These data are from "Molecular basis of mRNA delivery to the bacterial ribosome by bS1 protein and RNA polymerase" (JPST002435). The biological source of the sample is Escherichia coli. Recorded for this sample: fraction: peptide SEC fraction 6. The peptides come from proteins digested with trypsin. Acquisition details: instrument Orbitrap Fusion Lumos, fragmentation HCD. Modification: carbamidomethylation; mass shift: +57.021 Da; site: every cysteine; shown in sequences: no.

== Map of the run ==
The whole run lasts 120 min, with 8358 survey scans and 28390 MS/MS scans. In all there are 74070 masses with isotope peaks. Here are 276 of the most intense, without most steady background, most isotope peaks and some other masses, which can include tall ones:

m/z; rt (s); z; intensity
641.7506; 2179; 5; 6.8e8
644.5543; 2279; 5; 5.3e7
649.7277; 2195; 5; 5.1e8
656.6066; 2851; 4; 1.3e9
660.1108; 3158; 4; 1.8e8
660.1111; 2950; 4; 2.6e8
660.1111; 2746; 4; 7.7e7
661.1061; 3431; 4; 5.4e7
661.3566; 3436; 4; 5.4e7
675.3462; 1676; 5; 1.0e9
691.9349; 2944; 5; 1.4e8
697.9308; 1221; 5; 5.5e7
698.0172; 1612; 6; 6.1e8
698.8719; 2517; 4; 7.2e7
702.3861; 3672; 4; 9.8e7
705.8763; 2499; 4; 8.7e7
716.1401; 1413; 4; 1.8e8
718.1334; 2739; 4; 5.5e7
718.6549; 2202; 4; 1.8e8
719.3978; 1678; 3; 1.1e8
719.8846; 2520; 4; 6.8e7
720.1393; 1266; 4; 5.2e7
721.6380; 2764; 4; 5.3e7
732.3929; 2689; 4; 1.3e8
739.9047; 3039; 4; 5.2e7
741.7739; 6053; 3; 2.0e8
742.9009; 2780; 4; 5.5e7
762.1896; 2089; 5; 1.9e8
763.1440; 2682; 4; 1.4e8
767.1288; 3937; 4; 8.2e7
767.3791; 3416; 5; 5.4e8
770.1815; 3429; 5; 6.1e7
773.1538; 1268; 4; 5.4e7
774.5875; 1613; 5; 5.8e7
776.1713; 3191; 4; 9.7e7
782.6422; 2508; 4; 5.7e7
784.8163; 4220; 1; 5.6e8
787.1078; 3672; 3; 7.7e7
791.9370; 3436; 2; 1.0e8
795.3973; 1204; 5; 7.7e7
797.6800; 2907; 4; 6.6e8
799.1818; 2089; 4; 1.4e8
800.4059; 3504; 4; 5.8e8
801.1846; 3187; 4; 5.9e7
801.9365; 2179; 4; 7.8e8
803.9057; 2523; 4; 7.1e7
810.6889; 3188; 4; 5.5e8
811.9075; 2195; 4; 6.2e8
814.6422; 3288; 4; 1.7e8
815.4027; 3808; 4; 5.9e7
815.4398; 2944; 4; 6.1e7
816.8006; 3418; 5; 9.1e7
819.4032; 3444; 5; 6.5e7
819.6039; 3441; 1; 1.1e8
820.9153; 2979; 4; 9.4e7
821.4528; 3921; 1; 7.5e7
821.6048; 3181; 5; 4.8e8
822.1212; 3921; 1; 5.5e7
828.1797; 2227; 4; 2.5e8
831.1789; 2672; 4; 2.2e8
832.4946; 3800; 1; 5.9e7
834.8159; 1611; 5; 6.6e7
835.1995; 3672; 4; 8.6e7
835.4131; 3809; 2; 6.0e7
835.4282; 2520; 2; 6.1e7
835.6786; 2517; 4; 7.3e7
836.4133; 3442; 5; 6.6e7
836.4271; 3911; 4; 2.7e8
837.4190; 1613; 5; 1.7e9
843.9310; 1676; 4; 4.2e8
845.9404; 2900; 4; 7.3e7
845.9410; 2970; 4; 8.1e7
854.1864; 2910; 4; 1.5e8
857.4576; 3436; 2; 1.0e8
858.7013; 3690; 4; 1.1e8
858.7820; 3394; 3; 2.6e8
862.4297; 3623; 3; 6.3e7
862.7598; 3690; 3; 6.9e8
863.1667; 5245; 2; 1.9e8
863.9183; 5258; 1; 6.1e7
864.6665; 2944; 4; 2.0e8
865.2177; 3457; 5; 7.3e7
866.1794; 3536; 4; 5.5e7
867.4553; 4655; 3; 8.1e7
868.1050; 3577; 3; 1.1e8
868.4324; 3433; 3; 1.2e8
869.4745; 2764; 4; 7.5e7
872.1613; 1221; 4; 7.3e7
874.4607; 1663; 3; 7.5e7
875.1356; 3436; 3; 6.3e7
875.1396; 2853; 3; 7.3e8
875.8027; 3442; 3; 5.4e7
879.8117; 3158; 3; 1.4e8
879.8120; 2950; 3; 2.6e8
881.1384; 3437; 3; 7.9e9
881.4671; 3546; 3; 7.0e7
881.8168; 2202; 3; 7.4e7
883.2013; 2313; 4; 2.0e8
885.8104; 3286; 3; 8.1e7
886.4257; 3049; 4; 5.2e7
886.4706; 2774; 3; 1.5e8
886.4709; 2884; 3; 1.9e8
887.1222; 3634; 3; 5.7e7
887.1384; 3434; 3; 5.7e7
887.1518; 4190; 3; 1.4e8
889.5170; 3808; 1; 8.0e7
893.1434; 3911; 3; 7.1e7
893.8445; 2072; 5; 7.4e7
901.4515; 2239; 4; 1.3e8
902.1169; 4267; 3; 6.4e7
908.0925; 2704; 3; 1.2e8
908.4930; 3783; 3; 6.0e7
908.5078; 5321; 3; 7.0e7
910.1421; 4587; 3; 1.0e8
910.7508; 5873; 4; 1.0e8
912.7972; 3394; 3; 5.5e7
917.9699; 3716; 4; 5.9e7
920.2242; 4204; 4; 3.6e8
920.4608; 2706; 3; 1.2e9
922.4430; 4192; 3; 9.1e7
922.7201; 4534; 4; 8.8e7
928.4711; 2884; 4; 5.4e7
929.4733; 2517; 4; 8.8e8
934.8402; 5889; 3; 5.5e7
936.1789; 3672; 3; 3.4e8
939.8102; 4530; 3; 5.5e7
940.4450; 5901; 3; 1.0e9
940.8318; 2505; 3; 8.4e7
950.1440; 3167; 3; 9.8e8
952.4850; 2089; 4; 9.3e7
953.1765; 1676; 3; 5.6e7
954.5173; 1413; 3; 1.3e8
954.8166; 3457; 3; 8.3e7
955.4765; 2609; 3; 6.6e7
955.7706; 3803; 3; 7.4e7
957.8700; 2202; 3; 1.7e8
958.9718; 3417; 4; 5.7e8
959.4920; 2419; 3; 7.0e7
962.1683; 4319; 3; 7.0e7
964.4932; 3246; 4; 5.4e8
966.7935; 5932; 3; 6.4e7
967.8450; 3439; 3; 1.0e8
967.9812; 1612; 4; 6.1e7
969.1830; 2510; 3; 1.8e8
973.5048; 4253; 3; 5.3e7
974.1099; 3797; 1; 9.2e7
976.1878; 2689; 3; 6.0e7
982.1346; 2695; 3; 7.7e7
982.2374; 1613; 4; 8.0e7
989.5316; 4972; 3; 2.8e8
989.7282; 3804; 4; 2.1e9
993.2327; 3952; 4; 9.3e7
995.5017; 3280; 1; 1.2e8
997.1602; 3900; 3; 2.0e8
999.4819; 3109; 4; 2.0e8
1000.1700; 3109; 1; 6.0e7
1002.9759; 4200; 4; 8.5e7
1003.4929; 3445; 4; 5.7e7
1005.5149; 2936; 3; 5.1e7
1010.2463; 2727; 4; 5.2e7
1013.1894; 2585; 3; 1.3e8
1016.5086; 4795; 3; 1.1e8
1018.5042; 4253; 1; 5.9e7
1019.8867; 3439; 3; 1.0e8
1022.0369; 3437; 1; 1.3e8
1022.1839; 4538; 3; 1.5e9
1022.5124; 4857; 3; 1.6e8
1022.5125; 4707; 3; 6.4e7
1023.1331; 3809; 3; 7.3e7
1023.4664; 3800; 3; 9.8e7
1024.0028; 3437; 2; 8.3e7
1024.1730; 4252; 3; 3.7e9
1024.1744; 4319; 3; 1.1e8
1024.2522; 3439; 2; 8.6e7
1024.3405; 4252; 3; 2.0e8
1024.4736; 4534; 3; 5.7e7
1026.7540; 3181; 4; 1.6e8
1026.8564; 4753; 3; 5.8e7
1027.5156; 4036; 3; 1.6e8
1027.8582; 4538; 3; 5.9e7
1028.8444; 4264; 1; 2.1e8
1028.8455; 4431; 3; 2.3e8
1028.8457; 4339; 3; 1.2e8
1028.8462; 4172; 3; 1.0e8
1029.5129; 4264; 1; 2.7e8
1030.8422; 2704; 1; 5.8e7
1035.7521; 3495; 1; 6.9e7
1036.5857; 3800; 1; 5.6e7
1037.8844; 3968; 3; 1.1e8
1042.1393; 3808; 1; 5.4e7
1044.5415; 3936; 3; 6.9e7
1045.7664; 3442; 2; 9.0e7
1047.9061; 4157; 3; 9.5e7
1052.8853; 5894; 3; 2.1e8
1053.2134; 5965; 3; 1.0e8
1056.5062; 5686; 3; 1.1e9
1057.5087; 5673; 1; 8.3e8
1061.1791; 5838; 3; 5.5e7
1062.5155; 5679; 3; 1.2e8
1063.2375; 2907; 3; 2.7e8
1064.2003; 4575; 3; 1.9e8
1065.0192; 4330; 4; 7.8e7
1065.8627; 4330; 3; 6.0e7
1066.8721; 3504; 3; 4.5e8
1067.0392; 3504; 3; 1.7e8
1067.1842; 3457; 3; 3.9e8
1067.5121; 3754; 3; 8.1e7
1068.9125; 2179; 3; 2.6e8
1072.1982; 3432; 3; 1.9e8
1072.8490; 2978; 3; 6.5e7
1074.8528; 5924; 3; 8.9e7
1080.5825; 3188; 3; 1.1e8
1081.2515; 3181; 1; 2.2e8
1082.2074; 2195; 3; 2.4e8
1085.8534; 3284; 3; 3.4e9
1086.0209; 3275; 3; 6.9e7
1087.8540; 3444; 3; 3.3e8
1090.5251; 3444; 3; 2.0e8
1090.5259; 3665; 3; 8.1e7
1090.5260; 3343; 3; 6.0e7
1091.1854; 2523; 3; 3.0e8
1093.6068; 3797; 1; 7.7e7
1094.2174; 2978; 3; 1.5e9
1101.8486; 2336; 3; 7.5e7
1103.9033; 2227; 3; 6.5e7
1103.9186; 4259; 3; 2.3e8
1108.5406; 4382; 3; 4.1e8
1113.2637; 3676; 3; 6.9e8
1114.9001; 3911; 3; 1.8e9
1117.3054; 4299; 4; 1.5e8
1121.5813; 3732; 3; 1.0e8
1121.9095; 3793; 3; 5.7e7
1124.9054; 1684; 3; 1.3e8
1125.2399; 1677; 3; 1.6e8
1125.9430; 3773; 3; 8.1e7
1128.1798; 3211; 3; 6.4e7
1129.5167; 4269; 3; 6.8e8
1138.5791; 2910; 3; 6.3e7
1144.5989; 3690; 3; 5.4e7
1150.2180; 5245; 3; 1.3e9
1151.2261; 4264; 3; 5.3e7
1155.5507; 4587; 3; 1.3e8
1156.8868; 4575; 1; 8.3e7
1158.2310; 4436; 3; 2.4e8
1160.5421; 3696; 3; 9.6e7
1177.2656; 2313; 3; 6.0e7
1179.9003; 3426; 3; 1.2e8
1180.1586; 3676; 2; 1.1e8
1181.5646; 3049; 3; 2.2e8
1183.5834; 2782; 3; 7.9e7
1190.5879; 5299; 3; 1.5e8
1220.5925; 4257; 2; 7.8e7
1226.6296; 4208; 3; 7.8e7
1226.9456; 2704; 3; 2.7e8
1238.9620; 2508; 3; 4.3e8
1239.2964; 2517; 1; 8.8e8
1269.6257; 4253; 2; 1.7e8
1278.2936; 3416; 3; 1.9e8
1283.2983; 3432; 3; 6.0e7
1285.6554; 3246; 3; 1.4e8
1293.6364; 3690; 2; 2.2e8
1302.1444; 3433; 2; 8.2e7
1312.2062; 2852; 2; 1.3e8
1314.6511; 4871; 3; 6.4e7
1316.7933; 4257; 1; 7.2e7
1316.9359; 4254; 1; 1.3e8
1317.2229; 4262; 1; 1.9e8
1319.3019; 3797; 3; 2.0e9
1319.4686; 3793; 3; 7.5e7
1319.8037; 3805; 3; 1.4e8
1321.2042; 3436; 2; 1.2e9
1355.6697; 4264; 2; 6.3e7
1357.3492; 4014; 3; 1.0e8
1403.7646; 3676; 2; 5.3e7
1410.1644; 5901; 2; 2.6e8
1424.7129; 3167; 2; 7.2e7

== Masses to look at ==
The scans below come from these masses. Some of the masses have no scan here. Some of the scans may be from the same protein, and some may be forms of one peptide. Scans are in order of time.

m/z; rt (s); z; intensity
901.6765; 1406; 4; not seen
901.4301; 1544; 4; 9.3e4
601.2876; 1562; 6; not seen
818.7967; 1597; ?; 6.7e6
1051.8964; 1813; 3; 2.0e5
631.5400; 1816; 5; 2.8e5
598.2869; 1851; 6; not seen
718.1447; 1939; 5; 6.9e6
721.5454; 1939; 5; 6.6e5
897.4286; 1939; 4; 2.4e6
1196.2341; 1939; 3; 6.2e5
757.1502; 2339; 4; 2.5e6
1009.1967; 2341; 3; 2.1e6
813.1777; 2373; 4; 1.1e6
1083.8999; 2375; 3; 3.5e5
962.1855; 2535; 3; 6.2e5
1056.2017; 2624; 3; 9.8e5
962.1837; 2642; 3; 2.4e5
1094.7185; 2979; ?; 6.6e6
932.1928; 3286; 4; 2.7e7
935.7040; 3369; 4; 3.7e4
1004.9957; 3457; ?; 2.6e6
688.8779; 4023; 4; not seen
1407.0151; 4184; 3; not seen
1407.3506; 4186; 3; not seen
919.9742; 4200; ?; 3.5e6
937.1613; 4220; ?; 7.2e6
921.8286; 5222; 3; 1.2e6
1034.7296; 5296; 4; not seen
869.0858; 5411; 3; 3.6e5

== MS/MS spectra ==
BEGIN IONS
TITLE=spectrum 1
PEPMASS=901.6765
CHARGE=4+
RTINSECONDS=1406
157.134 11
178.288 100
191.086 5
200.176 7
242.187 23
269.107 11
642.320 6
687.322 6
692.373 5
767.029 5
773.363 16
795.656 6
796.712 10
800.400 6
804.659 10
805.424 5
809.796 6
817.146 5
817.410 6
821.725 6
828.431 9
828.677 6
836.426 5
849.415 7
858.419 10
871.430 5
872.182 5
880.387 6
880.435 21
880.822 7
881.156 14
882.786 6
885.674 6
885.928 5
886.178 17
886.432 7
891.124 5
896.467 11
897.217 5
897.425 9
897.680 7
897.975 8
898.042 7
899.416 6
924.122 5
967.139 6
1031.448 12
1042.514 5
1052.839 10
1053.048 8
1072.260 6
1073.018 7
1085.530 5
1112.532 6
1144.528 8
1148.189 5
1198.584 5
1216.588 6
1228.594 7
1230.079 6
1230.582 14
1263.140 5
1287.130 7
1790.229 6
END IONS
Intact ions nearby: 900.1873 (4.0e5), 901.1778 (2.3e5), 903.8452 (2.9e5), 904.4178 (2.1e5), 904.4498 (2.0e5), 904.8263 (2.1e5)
Ions assigned:
269.107	b2
642.320	y6
687.322	b11++
773.363	y7
796.712	b20+++
886.432	b7
1031.448	y9
1085.530	b18++
1144.528	y10
1230.079	b21++
1230.582	b21++ 13C
Best candidate: MHQFDKVEMVQIVRPEDSM[Oxidation]AALEEMTGHAEK isolated at M+1 [highly likely]

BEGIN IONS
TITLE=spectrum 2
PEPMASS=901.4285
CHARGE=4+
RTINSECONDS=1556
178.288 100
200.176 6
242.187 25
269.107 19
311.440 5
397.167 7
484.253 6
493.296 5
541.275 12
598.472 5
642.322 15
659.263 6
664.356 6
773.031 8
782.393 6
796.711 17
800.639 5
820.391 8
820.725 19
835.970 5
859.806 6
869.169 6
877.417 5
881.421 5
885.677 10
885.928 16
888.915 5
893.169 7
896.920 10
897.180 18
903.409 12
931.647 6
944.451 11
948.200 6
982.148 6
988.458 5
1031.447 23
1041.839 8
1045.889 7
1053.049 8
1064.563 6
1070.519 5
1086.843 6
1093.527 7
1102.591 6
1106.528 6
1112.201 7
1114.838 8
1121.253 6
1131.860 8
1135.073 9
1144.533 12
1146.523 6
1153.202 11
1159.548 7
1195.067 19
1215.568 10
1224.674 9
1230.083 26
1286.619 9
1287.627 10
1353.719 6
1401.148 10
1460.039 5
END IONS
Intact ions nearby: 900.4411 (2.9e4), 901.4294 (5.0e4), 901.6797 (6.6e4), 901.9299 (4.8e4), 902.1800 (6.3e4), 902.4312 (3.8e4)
Ions assigned:
269.107	b2
397.167	b3
484.253	y4
541.275	y5
642.322	y6
659.263	b5
773.031	b19+++
796.711	b20+++
820.391	b21+++
820.725	b21+++ 13C
896.920	parent-H2O++++
982.148	y26+++
1031.447	y9
1093.527	b18++
1112.201	y29+++
1144.533	y10
1215.568	y11
1230.083	b21++
1286.619	y12
1287.627	y12 13C
Best candidate: MHQFDKVEM[Oxidation]VQIVRPEDSMAALEEMTGHAEK [more likely than not]; MHQFDKVEMVQIVRPEDSM[Oxidation]AALEEMTGHAEK [less likely]
The fragments leave the site open.

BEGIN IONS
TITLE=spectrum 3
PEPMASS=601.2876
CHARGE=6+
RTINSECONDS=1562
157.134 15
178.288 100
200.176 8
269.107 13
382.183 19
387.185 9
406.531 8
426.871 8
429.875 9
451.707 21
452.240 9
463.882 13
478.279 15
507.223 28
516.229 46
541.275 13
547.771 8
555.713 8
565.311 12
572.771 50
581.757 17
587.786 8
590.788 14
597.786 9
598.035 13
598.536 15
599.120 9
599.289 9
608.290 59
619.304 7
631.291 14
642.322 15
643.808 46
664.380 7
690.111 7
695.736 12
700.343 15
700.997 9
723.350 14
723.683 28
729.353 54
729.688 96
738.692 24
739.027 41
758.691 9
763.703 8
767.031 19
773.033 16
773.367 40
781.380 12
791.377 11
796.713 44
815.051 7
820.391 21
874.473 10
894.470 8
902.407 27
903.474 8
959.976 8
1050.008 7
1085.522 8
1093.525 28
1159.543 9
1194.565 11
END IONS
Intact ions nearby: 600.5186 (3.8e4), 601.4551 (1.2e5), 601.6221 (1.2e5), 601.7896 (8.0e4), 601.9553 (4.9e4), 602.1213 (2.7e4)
Ions assigned:
269.107	b2
382.183	y10+++
387.185	y7++
451.707	y8++
463.882	b11+++
507.223	y9-H2O++
516.229	y9++
541.275	y5
572.771	y10++
581.757	b9++
599.289	y11-H2O++
608.290	y11++
631.291	b10++
642.322	y6
643.808	y12++
700.343	b17+++
700.997	y19+++
729.353	b18+++
729.688	b18+++ 13C
738.692	y20+++
739.027	y20+++ 13C
773.033	b19+++
773.367	y7
781.380	y21+++
796.713	b20+++
820.391	b21+++
902.407	y8
1050.008	b17++
1093.525	b18++
1194.565	b20++
Best candidate: MHQFDKVEM[Oxidation]VQIVRPEDSMAALEEMTGHAEK [highly likely]

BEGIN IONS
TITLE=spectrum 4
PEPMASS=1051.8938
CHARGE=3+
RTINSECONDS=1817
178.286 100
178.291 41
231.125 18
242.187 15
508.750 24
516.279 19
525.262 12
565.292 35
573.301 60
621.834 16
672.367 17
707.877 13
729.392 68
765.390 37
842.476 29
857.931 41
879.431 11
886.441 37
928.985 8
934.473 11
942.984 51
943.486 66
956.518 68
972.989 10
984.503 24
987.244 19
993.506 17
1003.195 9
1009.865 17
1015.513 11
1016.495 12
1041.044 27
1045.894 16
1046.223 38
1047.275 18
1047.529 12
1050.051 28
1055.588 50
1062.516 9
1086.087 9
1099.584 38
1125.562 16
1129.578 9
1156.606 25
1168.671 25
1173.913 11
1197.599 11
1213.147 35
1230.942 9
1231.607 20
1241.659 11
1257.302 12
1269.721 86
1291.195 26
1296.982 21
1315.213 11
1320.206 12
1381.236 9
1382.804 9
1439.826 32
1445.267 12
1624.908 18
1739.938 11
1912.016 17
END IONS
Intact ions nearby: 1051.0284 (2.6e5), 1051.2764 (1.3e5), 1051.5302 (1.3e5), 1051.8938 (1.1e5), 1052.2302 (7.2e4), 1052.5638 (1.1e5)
Ions assigned:
508.750	b8++
516.279	y5
525.262	b4
565.292	b9++
573.301	y6
621.834	b10++
672.367	y7
707.877	b12++
729.392	y8
765.390	b13++
842.476	y9
857.931	b15++
879.431	b7
886.441	b16++
934.473	b17-NH3++
942.984	b17++
943.486	b17++ 13C
956.518	y10
984.503	b18-H2O++
993.506	b18++
1016.495	b8
1041.044	b19-H2O++
1045.894	parent-H2O+++
1046.223	parent-NH3+++
1050.051	b19++
1055.588	y11
1099.584	b20++
1129.578	b9
1156.606	b21++
1168.671	y12
1213.147	b22++
1241.659	b23++
1269.721	y13
1291.195	b24++
1315.213	y26++
1382.804	y14
1439.826	y15
1624.908	y17
1739.938	y18
1912.016	y20
Best candidate: KHQMPAWHLITADGQGITLVNIGVGPSNAK [almost certain]

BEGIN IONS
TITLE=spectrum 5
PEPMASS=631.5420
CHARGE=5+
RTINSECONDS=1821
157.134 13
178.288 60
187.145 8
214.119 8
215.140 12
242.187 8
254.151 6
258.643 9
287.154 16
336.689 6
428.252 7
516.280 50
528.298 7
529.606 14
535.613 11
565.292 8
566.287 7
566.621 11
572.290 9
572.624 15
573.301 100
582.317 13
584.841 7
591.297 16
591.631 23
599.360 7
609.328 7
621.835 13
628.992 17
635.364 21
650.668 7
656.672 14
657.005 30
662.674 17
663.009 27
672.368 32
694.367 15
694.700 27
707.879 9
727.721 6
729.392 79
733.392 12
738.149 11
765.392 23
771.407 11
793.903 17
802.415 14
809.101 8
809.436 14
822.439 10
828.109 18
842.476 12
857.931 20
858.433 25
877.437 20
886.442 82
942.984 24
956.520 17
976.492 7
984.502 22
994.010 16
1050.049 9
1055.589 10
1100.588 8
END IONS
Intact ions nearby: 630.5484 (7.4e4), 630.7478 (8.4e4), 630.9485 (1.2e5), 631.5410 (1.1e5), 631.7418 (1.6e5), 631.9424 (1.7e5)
Same neutral mass as scan 4, at another charge and at about the same time. Shared peaks include that scan's b19++, y5, y6, y7, y8, y9, y10 and y11.
Ions assigned:
187.145	int IT-CO
214.119	int VN
215.140	int IT
254.151	int VGP
258.643	y5++
287.154	y6++
336.689	y7++
428.252	int TLVN
516.280	y5
528.298	y11++
529.606	b14+++
565.292	b9++
572.290	b15+++
572.624	b15+++ 13C
573.301	y6
584.841	y12++
591.297	b16+++
591.631	b16+++ 13C
621.835	b10++
628.992	b17+++
635.364	y13++
662.674	b18+++
663.009	b18+++ 13C
672.368	y7
707.879	b12++
729.392	y8
733.392	b20+++
765.392	b13++
771.407	b21+++
793.903	b14++
809.101	b22+++
809.436	b22+++ 13C
828.109	b23+++
842.476	y9
857.931	b15++
858.433	b15++ 13C
877.437	b16-H2O++
886.442	b16++
942.984	b17++
956.520	y10
984.502	b18-H2O++
1050.049	b19++
1055.589	y11
Best candidate: KHQMPAWHLITADGQGITLVNIGVGPSNAK [almost certain]

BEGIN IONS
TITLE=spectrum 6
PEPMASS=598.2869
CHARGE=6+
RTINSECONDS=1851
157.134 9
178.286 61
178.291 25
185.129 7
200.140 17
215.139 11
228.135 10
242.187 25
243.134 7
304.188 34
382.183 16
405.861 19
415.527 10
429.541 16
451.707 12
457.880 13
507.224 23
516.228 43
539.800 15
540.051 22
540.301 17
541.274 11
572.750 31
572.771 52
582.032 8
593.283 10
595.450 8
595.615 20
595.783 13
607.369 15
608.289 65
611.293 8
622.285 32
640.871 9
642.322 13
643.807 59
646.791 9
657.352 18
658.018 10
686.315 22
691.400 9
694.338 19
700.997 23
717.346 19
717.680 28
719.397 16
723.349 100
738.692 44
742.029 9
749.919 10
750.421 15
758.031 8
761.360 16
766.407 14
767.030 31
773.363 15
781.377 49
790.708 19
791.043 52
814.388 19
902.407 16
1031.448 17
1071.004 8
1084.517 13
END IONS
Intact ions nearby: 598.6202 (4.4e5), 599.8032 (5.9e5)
Ions assigned:
157.134	int AL-CO
185.129	int AL
200.140	int VQ-CO
215.139	int LE-CO
228.135	int VQ
243.134	int LE
382.183	y10+++
405.861	y11+++
429.541	y12+++
451.707	y8++
457.880	b11+++
516.228	y9++
541.274	y5
572.750	b9++
572.771	y10++
595.450	parent-NH3^6
595.615	parent-NH3^6 13C
595.783	parent-NH3^6 13C2
608.289	y11++
622.285	b10++
642.322	y6
643.807	y12++
686.315	b11++
694.338	b17+++
700.997	y19+++
723.349	b18+++
738.692	y20+++
767.030	b19+++
773.363	y7
781.377	y21+++
790.708	b20+++
791.043	b20+++ 13C
814.388	b21+++
902.407	y8
1031.448	y9
1084.517	b18++
Best candidate: M[Oxidation]HQFD[Dehydrated]KVEMVQIVRPEDSMAALEEMTGHAEK [about even]; M[Oxidation]HQFDKVE[Dehydrated]MVQIVRPEDSMAALEEMTGHAEK [less likely]; MHQFDKVE[Dehydrated]M[Oxidation]VQIVRPEDSMAALEEMTGHAEK [less likely]
The fragments leave the site open.

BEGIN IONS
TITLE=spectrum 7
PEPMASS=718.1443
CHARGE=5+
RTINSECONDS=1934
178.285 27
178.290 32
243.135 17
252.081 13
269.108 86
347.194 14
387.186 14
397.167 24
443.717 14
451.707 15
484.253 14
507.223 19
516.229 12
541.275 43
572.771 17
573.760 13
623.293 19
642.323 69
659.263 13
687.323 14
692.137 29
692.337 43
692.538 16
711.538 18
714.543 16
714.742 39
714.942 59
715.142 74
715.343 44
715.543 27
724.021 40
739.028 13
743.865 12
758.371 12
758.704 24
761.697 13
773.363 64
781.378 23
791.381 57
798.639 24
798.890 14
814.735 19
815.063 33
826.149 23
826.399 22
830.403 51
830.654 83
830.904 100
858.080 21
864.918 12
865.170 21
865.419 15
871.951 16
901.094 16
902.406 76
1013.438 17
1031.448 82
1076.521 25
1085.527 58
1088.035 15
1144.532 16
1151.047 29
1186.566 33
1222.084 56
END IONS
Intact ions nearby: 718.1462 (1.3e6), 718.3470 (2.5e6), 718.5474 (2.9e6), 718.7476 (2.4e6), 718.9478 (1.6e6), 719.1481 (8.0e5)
Relative to scan 3, the neutral mass is about 16.00 Da lighter. The peaks in common include that scan's y6, y7, y7++, y8, y8++, y9++, y10++ and y21+++. Shifted by that mass, divided by the ion's charge: scan 3's b9++ to 573.760, b10++ to 623.293, b18++ to 1085.527, b18+++ to 724.021, b20++ to 1186.566.
Ions assigned:
243.135	int LE
269.108	b2
347.194	y3
387.186	y7++
397.167	b3
443.717	b7++
451.707	y8++
484.253	y4
507.223	y9-H2O++
516.229	y9++
541.275	y5
572.771	y10++
573.760	b9++
623.293	b10++
642.323	y6
659.263	b5
687.323	b11++
714.543	parent-H2O^5
714.742	parent-NH3^5
714.942	parent-NH3^5 13C
715.142	parent-NH3^5 13C2
715.343	parent-NH3^5 13C3
724.021	b18+++
743.865	b12++
773.363	y7
781.378	y21+++
791.381	b20+++
815.063	b21+++
858.080	y23+++
901.094	y24+++
902.406	y8
1013.438	y9-H2O
1031.448	y9
1076.521	b18-H2O++
1085.527	b18++
1144.532	y10
1151.047	b19++
1186.566	b20++
1222.084	b21++
Best candidate: MHQFDKVEMVQIVRPEDSMAALEEMTGHAEK [almost certain]

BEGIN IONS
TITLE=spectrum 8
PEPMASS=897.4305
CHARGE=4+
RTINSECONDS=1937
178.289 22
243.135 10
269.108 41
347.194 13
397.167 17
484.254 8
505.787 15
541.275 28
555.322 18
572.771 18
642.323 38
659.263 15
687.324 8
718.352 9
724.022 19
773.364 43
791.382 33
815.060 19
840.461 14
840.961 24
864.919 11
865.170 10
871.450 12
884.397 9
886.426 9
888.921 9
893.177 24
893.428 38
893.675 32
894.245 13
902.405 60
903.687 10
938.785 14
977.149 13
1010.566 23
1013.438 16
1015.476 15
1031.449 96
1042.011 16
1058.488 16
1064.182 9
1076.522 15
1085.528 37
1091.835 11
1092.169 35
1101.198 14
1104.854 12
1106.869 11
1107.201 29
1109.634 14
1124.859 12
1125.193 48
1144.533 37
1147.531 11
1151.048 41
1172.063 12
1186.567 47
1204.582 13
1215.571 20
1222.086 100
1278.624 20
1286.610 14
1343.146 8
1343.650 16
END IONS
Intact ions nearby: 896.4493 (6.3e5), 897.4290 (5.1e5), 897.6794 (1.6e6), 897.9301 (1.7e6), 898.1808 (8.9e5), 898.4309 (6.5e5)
Same neutral mass as scan 7, in a different charge state and at about the same time. Recurring here: scan 7's y4, y5, y6, y7, y8, y9, y10 and y10++.
Ions assigned:
243.135	int LE
269.108	b2
347.194	y3
397.167	b3
484.254	y4
541.275	y5
572.771	y10++
642.323	y6
659.263	b5
687.324	b11++
724.022	b18+++
773.364	y7
791.382	b20+++
815.060	b21+++
871.450	b14++
884.397	y8-H2O
886.426	b7
893.177	parent-NH3++++
893.428	parent-NH3++++ 13C
893.675	parent-NH3++++ 13C2
902.405	y8
938.785	b24+++
1013.438	y9-H2O
1015.476	b8
1031.449	y9
1042.011	b17++
1064.182	y28+++
1076.522	b18-H2O++
1085.528	b18++
1106.869	y29+++
1107.201	y29+++ 13C
1144.533	y10
1147.531	b30+++
1151.048	b19++
1186.567	b20++
1215.571	y11
1222.086	b21++
1278.624	b22++
1286.610	y12
1343.146	b23++
1343.650	b23++ 13C
Best candidate: MHQFDKVEMVQIVRPEDSMAALEEMTGHAEK [almost certain]

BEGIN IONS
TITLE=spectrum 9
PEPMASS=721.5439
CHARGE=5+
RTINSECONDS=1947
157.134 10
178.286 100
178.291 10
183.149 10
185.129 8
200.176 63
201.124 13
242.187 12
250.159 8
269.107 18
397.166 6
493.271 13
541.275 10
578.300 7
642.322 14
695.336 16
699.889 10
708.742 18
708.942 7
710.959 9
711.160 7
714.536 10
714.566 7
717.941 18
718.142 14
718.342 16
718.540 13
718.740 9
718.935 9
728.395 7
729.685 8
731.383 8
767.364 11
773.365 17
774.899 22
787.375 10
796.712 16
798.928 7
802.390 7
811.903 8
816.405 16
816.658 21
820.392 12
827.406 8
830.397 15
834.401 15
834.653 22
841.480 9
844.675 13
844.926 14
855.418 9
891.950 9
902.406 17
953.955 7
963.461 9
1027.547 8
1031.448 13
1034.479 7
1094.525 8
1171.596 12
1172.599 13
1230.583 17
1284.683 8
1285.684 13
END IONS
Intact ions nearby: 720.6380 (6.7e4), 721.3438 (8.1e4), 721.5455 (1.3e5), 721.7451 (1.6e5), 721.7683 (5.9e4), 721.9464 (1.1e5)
Ions assigned:
269.107	b2
397.166	b3
541.275	y5
642.322	y6
717.941	parent-NH3^5
718.142	parent-NH3^5 13C
718.342	parent-NH3^5 13C2
718.540	parent-NH3^5 13C3
773.365	y7
796.712	b20+++
820.392	b21+++
902.406	y8
1031.448	y9
Best candidate: MHQFDKVEM[Oxidation]VQIVRPEDSMAALEEMTGHAEK isolated at M+1 [about even]; MHQFDKVEMVQIVRPEDSM[Oxidation]AALEEMTGHAEK isolated at M+1 [about even]
The fragments leave the site open.

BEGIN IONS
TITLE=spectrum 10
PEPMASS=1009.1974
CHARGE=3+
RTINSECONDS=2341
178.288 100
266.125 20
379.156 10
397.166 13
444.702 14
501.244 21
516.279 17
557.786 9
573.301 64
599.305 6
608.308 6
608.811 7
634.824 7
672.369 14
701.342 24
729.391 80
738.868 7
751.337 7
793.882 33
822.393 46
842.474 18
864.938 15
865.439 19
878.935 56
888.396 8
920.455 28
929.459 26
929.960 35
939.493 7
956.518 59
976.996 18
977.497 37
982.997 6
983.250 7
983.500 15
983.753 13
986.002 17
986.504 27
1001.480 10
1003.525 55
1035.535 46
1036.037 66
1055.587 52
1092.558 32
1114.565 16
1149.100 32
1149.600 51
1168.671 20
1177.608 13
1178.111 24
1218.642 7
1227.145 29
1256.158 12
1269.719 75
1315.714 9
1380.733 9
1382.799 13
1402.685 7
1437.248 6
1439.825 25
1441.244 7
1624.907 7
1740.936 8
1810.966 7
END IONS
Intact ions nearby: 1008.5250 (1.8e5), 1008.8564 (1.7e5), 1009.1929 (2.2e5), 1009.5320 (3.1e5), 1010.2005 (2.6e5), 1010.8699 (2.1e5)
Relative to scan 4, this peptide measures about 128.09 Da lighter. Shared peaks include scan 4's y9, y10, y11, y12, y13, y14, y15 and y17. Shifted by that mass, divided by the ion's charge: that scan's b4 to 397.166 (b3 here), b7 to 751.337 (b6 here), b8 to 888.396 (b7 here), b8++ to 444.702 (b7++ here), b9 to 1001.480 (b8 here).
Ions assigned:
266.125	b2
379.156	b3-H2O
397.166	b3
444.702	b7++
501.244	b8++
516.279	y5
557.786	b9++
573.301	y6
599.305	b10-H2O++
608.308	b10++
608.811	b10++ 13C
634.824	b11-H2O++
672.369	y7
701.342	b12++
729.391	y8
751.337	b6
793.882	b14++
822.393	b15++
842.474	y9
878.935	b16++
888.396	b7
920.455	b17-H2O++
929.459	b17++
929.960	b17++ 13C
939.493	y10-NH3
956.518	y10
976.996	b18-H2O++
977.497	b18-NH3++
986.002	b18++
986.504	b18++ 13C
1001.480	b8
1003.525	parent-NH3+++
1035.535	b19++
1036.037	b19++ 13C
1055.587	y11
1092.558	b20++
1114.565	b9
1149.100	b21++
1149.600	b21++ 13C
1168.671	y12
1177.608	b22++
1178.111	b22++ 13C
1218.642	b23-NH3++
1227.145	b23++
1269.719	y13
1380.733	y27++
1382.799	y14
1439.825	y15
1624.907	y17
1810.966	y19
Best candidate: HQMPAWHLITADGQGITLVNIGVGPSNAK [almost certain]

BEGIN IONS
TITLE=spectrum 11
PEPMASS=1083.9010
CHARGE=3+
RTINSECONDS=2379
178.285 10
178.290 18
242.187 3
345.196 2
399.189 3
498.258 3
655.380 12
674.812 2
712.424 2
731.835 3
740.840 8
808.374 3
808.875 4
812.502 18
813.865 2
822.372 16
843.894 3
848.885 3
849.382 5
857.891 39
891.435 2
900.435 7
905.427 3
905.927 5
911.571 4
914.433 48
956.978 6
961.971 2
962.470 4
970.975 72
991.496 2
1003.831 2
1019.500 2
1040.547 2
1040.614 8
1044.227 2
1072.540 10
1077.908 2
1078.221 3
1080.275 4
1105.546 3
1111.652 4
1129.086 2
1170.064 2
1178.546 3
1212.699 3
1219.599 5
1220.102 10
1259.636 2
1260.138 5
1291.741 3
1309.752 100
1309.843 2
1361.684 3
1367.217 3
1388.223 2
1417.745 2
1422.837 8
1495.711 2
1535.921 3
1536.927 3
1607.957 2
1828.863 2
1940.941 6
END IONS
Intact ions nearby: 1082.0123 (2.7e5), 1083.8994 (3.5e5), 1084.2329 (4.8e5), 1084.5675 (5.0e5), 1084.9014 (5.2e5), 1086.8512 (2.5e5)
Ions assigned:
399.189	int PTAE
498.258	int PTAEV
655.380	y12++
674.812	b12-H2O++
731.835	b13-H2O++
740.840	b13++
812.502	y7
813.865	b14-NH3++
822.372	b14++
848.885	b15-H2O++
849.382	b15-NH3++
857.891	b15++
905.427	b16-H2O++
905.927	b16-NH3++
911.571	y8
914.433	b16++
961.971	b17-H2O++
962.470	b17-NH3++
970.975	b17++
1019.500	b18++
1040.614	y9
1078.221	parent-NH3+++
1105.546	b20++
1111.652	y10
1170.064	b21++
1178.546	b10
1212.699	y11
1219.599	b22++
1220.102	b22++ 13C
1291.741	y12-H2O
1309.752	y12
1422.837	y13
1535.921	y14
1536.927	y14 13C
1940.941	b17
Best candidate: HTRPLEEEADTSNYALIPTAEVPLTNLVR [highly likely]

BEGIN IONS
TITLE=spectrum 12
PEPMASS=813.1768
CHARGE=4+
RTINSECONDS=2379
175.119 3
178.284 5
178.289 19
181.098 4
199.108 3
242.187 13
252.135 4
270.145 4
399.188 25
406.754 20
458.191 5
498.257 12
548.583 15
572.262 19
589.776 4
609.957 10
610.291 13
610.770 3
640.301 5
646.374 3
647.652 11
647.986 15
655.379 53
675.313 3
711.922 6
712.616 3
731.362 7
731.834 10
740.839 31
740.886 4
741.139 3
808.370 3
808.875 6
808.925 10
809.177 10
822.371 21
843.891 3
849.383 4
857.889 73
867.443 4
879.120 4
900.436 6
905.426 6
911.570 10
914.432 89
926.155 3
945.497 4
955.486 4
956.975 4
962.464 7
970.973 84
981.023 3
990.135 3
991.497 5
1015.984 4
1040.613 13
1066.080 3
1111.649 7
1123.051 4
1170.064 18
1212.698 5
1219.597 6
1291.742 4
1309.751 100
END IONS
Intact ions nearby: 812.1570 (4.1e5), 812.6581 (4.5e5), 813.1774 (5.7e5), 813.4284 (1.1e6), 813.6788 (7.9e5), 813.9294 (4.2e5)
Same neutral mass as scan 11, in a different charge state and at about the same time. Recurring here: scan 11's b21++, b22++, y8, y9, y10, y11, y12 and y12++.
Ions assigned:
175.119	y1
181.098	int PT-H2O
199.108	int PT
252.135	int PTA-H2O
270.145	int PTA
399.188	int PTAE
406.754	y7++
498.257	int PTAEV
548.583	b14+++
572.262	b15+++
589.776	b10++
609.957	b16+++
610.291	b16+++ 13C
640.301	b11++
646.374	y12-H2O++
647.652	b17+++
647.986	b17+++ 13C
655.379	y12++
711.922	y13++
731.834	b13-H2O++
740.839	b13++
808.925	parent-NH3++++
809.177	parent-NH3++++ 13C
822.371	b14++
849.383	b15-NH3++
857.889	b15++
905.426	b16-H2O++
911.570	y8
914.432	b16++
962.464	b17-NH3++
970.973	b17++
1040.613	y9
1111.649	y10
1170.064	b21++
1212.698	y11
1219.597	b22++
1291.742	y12-H2O
1309.751	y12
Best candidate: HTRPLEEEADTSNYALIPTAEVPLTNLVR [highly likely]

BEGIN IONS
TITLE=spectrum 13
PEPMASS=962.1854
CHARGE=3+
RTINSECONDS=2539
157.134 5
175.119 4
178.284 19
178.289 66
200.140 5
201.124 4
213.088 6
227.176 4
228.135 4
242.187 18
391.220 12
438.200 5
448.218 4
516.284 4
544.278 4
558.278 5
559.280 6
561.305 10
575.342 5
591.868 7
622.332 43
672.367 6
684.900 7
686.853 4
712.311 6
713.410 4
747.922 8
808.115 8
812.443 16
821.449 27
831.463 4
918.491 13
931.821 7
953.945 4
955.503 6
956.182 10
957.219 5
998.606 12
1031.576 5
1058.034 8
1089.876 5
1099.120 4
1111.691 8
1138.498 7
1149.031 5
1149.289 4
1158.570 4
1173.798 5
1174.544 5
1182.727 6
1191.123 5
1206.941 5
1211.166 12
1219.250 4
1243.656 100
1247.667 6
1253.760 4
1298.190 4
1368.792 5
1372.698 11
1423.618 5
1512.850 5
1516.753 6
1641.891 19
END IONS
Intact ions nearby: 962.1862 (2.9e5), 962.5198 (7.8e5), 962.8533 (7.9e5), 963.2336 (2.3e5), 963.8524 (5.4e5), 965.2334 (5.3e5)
Ions assigned:
200.140	int LN-CO
201.124	int LS
213.088	int PD
227.176	int IL
228.135	int LN
242.187	int IK
391.220	y3
448.218	b4
544.278	b5-NH3
561.305	b5
575.342	y5
591.868	b11++
622.332	y11++
672.367	b6-NH3
684.900	b13++
686.853	y12++
713.410	b14++
747.922	b15-H2O++
812.443	b16-H2O++
821.449	b16++
831.463	y7
918.491	y8
956.182	parent-H2O+++
998.606	b9
1031.576	y9
1111.691	b10
1182.727	b11
1191.123	b23++
1243.656	y11
1247.667	b24++
1253.760	b12
1298.190	b25++
1368.792	b13
1372.698	y12
1512.850	b15
1516.753	y14
1641.891	b16
Best candidate: YGLNIKPVILAADGSEPDLSQQALTE[Methyl]K [highly likely]

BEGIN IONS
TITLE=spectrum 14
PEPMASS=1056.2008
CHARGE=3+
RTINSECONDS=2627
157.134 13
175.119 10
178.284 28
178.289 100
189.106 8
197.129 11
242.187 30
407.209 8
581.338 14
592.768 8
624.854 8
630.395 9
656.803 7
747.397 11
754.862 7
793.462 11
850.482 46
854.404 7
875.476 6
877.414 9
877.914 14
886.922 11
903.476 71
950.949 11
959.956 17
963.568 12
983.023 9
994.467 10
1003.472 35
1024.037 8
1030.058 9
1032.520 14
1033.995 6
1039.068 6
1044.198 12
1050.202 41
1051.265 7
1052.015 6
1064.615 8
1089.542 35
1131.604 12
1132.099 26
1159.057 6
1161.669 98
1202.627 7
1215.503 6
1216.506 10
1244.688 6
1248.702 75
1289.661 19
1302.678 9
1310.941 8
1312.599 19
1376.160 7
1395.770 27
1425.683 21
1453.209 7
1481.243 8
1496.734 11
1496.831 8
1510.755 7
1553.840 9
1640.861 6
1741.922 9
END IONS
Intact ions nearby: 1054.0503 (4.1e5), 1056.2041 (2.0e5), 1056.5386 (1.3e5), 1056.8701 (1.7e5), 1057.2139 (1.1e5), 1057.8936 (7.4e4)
Ions assigned:
175.119	y1
581.338	y11++
624.854	y12++
630.395	y6
656.803	b12++
754.862	b14-H2O++
793.462	y7
850.482	y8
877.414	b17-H2O++
877.914	b17-NH3++
950.949	b18-H2O++
959.956	b18++
963.568	y9
994.467	b19-H2O++
1003.472	b19++
1050.202	parent-H2O+++
1064.615	y10
1159.057	b22++
1161.669	y11
1248.702	y12
1302.678	y25++
1312.599	b12
1395.770	y13
1425.683	b13
1496.734	b29++
1496.831	y14
1553.840	y15
1640.861	y16
1741.922	y17
Best candidate: FTDAQGNQHE[Methyl]GIITSGTFSPTLGYSIALAR [more likely than not]; FTD[Methyl]AQGNQHEGIITSGTFSPTLGYSIALAR [less likely]
The fragments leave the site open.

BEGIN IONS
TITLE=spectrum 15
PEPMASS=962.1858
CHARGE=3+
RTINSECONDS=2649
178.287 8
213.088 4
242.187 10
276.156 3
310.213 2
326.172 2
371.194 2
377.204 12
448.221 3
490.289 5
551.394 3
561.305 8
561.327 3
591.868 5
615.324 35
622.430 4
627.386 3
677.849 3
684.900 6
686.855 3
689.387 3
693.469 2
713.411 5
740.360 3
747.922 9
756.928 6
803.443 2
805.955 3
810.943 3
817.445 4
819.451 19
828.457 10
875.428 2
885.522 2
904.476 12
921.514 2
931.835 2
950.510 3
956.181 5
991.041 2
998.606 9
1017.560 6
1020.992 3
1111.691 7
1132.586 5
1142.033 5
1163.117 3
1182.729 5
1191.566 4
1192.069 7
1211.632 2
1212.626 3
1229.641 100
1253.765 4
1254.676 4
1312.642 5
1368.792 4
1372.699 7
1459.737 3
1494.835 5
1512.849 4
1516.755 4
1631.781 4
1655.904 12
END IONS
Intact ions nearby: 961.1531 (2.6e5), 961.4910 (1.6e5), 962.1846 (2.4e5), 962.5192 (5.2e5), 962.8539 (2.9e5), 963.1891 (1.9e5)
The same precursor as scan 13, but 2 min later. A modification may sit on another residue here, which would move the fragments between the two sites. Recurring here: that scan's b12, b13, b13++, b14++, b15, y12, y12++ and y14.
Ions assigned:
213.088	int PD
242.187	int IK
276.156	y2
310.213	int PVI
326.172	int PDL
371.194	int LAAD
377.204	y3
448.221	b4
490.289	y4
561.305	b5
561.327	y5
591.868	b11++
615.324	y11++
627.386	b12++
677.849	y12-H2O++
684.900	b13++
686.855	y12++
713.411	b14++
747.922	b15-H2O++
756.928	b15++
817.445	y7
819.451	b16-H2O++
828.457	b16++
885.522	b8
904.476	y8
956.181	parent-H2O+++
991.041	b19++
998.606	b9
1017.560	y9
1111.691	b10
1132.586	y10
1182.729	b11
1211.632	y11-H2O
1212.626	y11-H2O 13C
1229.641	y11
1253.765	b12
1254.676	b24++
1368.792	b13
1372.699	y12
1459.737	y13
1494.835	b15-H2O
1512.849	b15
1516.755	y14
1631.781	y15
1655.904	b16
Best candidate: YGLNIKPVILAADGSE[Methyl]PDLSQQALTEK [highly likely]

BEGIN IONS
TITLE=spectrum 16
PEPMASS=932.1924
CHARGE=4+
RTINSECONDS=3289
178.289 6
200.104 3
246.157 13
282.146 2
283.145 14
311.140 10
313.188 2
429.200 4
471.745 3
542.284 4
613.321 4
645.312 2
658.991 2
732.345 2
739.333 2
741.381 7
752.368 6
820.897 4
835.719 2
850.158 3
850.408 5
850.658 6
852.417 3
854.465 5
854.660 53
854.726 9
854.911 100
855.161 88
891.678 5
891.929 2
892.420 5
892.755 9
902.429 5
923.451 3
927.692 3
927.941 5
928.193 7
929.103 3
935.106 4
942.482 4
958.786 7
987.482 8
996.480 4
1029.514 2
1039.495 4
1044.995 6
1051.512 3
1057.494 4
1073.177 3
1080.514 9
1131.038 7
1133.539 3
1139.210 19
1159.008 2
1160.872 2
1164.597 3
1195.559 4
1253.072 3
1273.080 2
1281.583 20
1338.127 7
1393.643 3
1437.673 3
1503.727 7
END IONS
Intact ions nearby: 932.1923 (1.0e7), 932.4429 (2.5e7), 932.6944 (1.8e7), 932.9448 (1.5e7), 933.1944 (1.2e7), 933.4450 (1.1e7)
Ions assigned:
200.104	int AQ
246.157	y2
283.145	a2
311.140	b2
313.188	int LAQ
429.200	int PTTE
471.745	y8++
542.284	int PTTEL
613.321	int PTTELA
645.312	y5
732.345	y6
739.333	b6
752.368	y13++
820.897	y14++
835.719	y22+++
852.417	b7
854.660	y31++++
854.726	y23+++
854.911	y31++++ 13C
855.161	y31++++ 13C2
892.420	y24+++
892.755	y24+++ 13C
902.429	y15++
923.451	b8
927.692	parent-H2O++++
927.941	parent-NH3++++
928.193	parent-NH3++++ 13C
935.106	y25+++
942.482	y8
958.786	y26+++
987.482	y17++
996.480	y27+++
1029.514	y9
1039.495	y28+++
1044.995	y18++
1051.512	b9
1073.177	y29+++
1080.514	y19++
1131.038	y20++
1139.210	y31+++
1160.872	b31+++
1164.597	b10
1195.559	y21++
1253.072	y22++
1273.080	y23-NH3++
1281.583	y23++
1338.127	y24++
1393.643	y25-NH3++
1437.673	y26++
1503.727	y13
Best candidate: YFPTTELAQIGDETADGIYHPTEFSPLSHFDAR [almost certain]

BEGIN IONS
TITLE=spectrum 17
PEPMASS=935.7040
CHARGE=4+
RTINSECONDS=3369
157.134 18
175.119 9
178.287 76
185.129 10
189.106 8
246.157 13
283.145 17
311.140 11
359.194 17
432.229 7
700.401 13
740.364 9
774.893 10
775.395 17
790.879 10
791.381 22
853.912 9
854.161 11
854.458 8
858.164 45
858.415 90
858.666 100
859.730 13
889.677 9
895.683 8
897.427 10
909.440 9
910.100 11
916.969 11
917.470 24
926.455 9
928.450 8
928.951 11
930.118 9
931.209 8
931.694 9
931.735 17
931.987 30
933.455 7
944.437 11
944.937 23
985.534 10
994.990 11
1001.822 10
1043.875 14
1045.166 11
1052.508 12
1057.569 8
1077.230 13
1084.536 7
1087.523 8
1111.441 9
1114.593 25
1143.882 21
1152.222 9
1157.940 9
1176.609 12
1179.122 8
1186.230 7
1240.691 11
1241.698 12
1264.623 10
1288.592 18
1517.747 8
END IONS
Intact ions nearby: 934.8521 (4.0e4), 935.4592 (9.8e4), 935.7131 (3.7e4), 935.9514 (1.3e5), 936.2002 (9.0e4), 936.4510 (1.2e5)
Ions assigned: none
Best candidate: unassigned

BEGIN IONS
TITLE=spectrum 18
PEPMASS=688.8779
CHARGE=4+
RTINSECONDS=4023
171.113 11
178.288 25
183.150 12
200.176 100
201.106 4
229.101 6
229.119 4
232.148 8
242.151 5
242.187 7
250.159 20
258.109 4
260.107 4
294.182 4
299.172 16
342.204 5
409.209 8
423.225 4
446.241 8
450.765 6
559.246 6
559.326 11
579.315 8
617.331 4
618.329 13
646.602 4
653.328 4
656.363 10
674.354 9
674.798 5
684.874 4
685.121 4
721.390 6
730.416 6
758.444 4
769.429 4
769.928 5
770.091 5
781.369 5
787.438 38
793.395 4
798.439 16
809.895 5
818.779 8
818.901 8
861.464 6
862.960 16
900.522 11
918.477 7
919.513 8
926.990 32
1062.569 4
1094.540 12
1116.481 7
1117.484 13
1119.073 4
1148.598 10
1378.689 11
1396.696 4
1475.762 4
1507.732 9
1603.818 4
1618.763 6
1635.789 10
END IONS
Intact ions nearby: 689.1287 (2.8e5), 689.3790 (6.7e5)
Ions assigned: none
Best candidate: not identified

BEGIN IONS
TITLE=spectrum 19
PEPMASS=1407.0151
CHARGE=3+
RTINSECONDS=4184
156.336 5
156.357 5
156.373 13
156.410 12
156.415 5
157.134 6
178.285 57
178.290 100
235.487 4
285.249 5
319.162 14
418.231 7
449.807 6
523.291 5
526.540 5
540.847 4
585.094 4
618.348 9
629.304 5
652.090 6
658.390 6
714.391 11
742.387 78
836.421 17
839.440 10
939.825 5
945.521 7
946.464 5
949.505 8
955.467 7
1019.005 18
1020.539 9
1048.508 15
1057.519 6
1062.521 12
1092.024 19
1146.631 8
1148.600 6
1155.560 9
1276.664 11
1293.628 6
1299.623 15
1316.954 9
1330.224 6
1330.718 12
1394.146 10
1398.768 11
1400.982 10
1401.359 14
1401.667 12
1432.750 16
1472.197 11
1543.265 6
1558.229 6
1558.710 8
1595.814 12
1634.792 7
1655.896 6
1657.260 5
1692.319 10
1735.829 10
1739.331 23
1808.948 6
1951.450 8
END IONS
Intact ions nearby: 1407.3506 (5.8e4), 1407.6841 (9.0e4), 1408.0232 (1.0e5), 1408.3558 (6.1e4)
Ions assigned:
319.162	y3
418.231	y4
618.348	y6
629.304	b6
714.391	a7
742.387	b7
836.421	y8
839.440	b8
946.464	b17-H2O++
949.505	y9
955.467	b17++
1019.005	y19++
1020.539	y10
1048.508	b18++
1062.521	y20++
1092.024	b19++
1146.631	b11
1148.600	y11
1155.560	y21++
1276.664	y12
1394.146	b24++
1432.750	y14
1472.197	b26++
1595.814	y15
1634.792	b15
1692.319	b30++
1735.829	b31++
1739.331	y31++
Best candidate: RGETGQLPPPIQNMDQFWSPSEQYGVQQALSMSLVGDK [almost certain]

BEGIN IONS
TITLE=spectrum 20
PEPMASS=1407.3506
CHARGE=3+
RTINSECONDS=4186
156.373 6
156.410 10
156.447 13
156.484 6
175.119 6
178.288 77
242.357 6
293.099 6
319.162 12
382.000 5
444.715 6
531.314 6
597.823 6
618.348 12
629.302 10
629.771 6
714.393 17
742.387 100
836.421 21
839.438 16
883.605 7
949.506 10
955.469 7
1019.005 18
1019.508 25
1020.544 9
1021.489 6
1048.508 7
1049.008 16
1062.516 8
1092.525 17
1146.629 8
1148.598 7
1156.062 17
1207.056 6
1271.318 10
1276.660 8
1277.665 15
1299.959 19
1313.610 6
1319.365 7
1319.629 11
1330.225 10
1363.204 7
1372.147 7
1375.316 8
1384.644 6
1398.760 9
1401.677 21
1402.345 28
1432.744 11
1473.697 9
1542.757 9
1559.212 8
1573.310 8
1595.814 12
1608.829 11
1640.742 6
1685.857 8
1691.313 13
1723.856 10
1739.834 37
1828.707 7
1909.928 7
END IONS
Ions assigned:
319.162	y3
531.314	y5
618.348	y6
629.302	b6
714.393	a7
742.387	b7
836.421	y8
839.438	b8
949.506	y9
955.469	b17++
1019.005	y19++
1019.508	y19++ 13C
1020.544	y10
1048.508	b18++
1049.008	b18++ 13C
1062.516	y20++
1146.629	b11
1148.598	y11
1276.660	y12
1277.665	y12 13C
1432.744	y14
1595.814	y15
1909.928	b17
Best candidate: RGETGQLPPPIQNMDQFWSPSEQYGVQQALSMSLVGDK isolated at M+1 [highly likely]

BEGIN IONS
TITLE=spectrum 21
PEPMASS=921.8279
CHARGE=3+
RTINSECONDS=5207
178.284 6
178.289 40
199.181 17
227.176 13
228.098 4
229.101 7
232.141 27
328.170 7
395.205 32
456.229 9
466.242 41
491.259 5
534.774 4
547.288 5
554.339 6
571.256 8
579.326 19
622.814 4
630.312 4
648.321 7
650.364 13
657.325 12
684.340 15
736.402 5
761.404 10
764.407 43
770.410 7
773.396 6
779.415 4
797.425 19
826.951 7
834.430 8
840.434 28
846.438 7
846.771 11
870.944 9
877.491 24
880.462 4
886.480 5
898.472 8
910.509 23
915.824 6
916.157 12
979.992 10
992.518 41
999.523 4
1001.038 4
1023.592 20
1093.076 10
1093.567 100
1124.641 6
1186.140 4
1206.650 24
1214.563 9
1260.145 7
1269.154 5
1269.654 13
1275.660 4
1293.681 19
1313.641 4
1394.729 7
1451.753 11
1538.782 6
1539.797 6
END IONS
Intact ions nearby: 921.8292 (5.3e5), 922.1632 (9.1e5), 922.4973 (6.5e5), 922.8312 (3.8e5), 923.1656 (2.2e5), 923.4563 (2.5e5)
Ions assigned:
199.181	a2
227.176	b2
229.101	int PM
232.141	y2
328.170	int PMV
395.205	y3
456.229	int PMVQ
466.242	y4
547.288	y10++
554.339	b5
571.256	int PMVQD
579.326	y5
650.364	y6
684.340	int PMVQDI
764.407	y7
779.415	b7-H2O
797.425	b7
846.438	y24+++
846.771	y24+++ 13C
870.944	y17++
877.491	y8
910.509	b8
915.824	parent-H2O+++
916.157	parent-NH3+++
992.518	y9
1023.592	b9
1093.567	y10
1124.641	b10
1206.650	y11
1260.145	y24-H2O++
1269.154	y24++
1269.654	y24++ 13C
1293.681	y12
1394.729	y13
1451.753	y14
1538.782	y15
1539.797	y15 13C
Best candidate: ILPMVQDILTTSGTSLTDINALAYGR [almost certain]

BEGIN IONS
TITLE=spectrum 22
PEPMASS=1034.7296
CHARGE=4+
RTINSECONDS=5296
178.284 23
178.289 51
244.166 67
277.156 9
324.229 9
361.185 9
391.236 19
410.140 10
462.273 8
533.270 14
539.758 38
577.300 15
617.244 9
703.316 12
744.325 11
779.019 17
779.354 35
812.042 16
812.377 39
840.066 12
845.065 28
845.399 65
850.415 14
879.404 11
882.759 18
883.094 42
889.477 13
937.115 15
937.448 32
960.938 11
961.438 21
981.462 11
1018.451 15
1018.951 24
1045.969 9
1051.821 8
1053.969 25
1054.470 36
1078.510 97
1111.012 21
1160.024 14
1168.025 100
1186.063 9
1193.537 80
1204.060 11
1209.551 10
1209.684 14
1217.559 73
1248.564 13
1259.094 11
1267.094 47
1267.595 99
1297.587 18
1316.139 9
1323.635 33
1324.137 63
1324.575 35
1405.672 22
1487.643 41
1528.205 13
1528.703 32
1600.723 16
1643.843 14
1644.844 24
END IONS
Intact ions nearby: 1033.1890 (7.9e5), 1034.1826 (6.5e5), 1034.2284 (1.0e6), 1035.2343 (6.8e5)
Ions assigned: none
Best candidate: not identified
Seems to contain ions of: TYLNGDHVTHPDFM[Oxidation]LYDALDVVLYMDPMCLDAFPK, charge 4, m/z 1033.98; its peaks: y2 244.166, y3 391.236, y4 462.273, y5 577.300, y7 850.415, y9 1078.510, y10 1193.537, y11 1324.575, y12 1487.643, y13 1600.723

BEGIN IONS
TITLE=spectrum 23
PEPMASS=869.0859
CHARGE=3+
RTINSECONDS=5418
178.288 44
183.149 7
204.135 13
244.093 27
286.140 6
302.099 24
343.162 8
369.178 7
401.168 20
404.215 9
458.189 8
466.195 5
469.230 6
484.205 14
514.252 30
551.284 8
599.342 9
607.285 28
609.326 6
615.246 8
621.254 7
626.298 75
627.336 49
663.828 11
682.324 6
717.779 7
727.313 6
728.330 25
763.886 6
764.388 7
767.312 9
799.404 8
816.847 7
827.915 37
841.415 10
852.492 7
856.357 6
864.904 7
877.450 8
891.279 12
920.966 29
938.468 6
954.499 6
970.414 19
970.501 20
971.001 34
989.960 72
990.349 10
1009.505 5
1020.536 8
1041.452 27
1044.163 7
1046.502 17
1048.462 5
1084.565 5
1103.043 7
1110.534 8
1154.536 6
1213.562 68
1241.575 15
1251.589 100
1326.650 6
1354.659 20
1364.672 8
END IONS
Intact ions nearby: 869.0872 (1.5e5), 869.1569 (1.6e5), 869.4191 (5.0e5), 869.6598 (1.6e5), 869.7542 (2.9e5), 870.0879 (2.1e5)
Ions assigned:
204.135	y2
286.140	int GEV
302.099	b3
369.178	int PAAE
401.168	b4
404.215	y4
484.205	int PAAED
514.252	b5
551.284	y5
599.342	a6
609.326	b6-H2O
615.246	int PAAEDM
626.298	y11++
627.336	b6
682.324	y6
970.414	y8
989.960	y18++
1041.452	y9
1046.502	y19++
1103.043	y20++
1110.534	b11
1154.536	y10
1241.575	b12
1251.589	y11
1354.659	b13
1364.672	y12
Best candidate: DGEVLLPAAEDMLPIACQMFAEGK [almost certain]

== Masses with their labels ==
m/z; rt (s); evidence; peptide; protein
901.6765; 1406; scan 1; MHQFDKVEMVQIVRPEDSM[Oxidation]AALEEMTGHAEK isolated at M+1; serS
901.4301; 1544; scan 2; MHQFDKVEM[Oxidation]VQIVRPEDSMAALEEMTGHAEK (site uncertain); serS
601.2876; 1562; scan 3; MHQFDKVEM[Oxidation]VQIVRPEDSMAALEEMTGHAEK; serS
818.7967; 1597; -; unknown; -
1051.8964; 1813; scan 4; KHQMPAWHLITADGQGITLVNIGVGPSNAK; amn
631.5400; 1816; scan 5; KHQMPAWHLITADGQGITLVNIGVGPSNAK; amn
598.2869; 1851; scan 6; M[Oxidation]HQFD[Dehydrated]KVEMVQIVRPEDSMAALEEMTGHAEK (site uncertain); serS
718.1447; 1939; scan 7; MHQFDKVEMVQIVRPEDSMAALEEMTGHAEK; serS
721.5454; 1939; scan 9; MHQFDKVEM[Oxidation]VQIVRPEDSMAALEEMTGHAEK isolated at M+1 (site uncertain); serS
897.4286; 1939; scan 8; MHQFDKVEMVQIVRPEDSMAALEEMTGHAEK; serS
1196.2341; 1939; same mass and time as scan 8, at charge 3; MHQFDKVEMVQIVRPEDSMAALEEMTGHAEK; serS
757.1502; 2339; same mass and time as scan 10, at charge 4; HQMPAWHLITADGQGITLVNIGVGPSNAK; amn
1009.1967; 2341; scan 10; HQMPAWHLITADGQGITLVNIGVGPSNAK; amn
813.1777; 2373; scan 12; HTRPLEEEADTSNYALIPTAEVPLTNLVR; serS
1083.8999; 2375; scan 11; HTRPLEEEADTSNYALIPTAEVPLTNLVR; serS
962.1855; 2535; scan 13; YGLNIKPVILAADGSEPDLSQQALTE[Methyl]K; leuS
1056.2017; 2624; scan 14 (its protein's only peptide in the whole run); FTDAQGNQHE[Methyl]GIITSGTFSPTLGYSIALAR (uncertain); gcvT, if the peptide is right (rests on one peptide)
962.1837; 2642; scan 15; YGLNIKPVILAADGSE[Methyl]PDLSQQALTEK; leuS
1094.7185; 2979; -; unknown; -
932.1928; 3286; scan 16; YFPTTELAQIGDETADGIYHPTEFSPLSHFDAR; amn
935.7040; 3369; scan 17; unknown; -
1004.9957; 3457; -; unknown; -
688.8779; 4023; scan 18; unknown; -
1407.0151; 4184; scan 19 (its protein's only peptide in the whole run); RGETGQLPPPIQNMDQFWSPSEQYGVQQALSMSLVGDK; yhbW (rests on one peptide)
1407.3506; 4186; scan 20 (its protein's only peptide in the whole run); RGETGQLPPPIQNMDQFWSPSEQYGVQQALSMSLVGDK isolated at M+1; yhbW (rests on one peptide)
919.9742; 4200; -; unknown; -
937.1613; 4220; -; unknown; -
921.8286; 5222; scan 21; ILPMVQDILTTSGTSLTDINALAYGR; tsaB
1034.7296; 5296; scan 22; unknown; -
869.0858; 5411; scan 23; DGEVLLPAAEDMLPIACQMFAEGK; tsaB

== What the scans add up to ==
- Scans 1, 2, 3, 6, 7, 8, 9, 11 and 12: 2 peptides of Serine--tRNA ligase (serS, P0A8L3). These scans cover residues 219-247 and 284-314 of its 430 residues.
- Scans 4, 5, 10 and 16: 3 peptides of AMP nucleosidase (amn, P0AE13). These scans cover residues 145-177 and 257-286 of its 484 residues.
- Scans 21 and 23: 2 peptides of tRNA threonylcarbamoyladenosine biosynthesis protein TsaB (tsaB, P76256). These scans cover residues 38-63 and 183-206 of its 231 residues.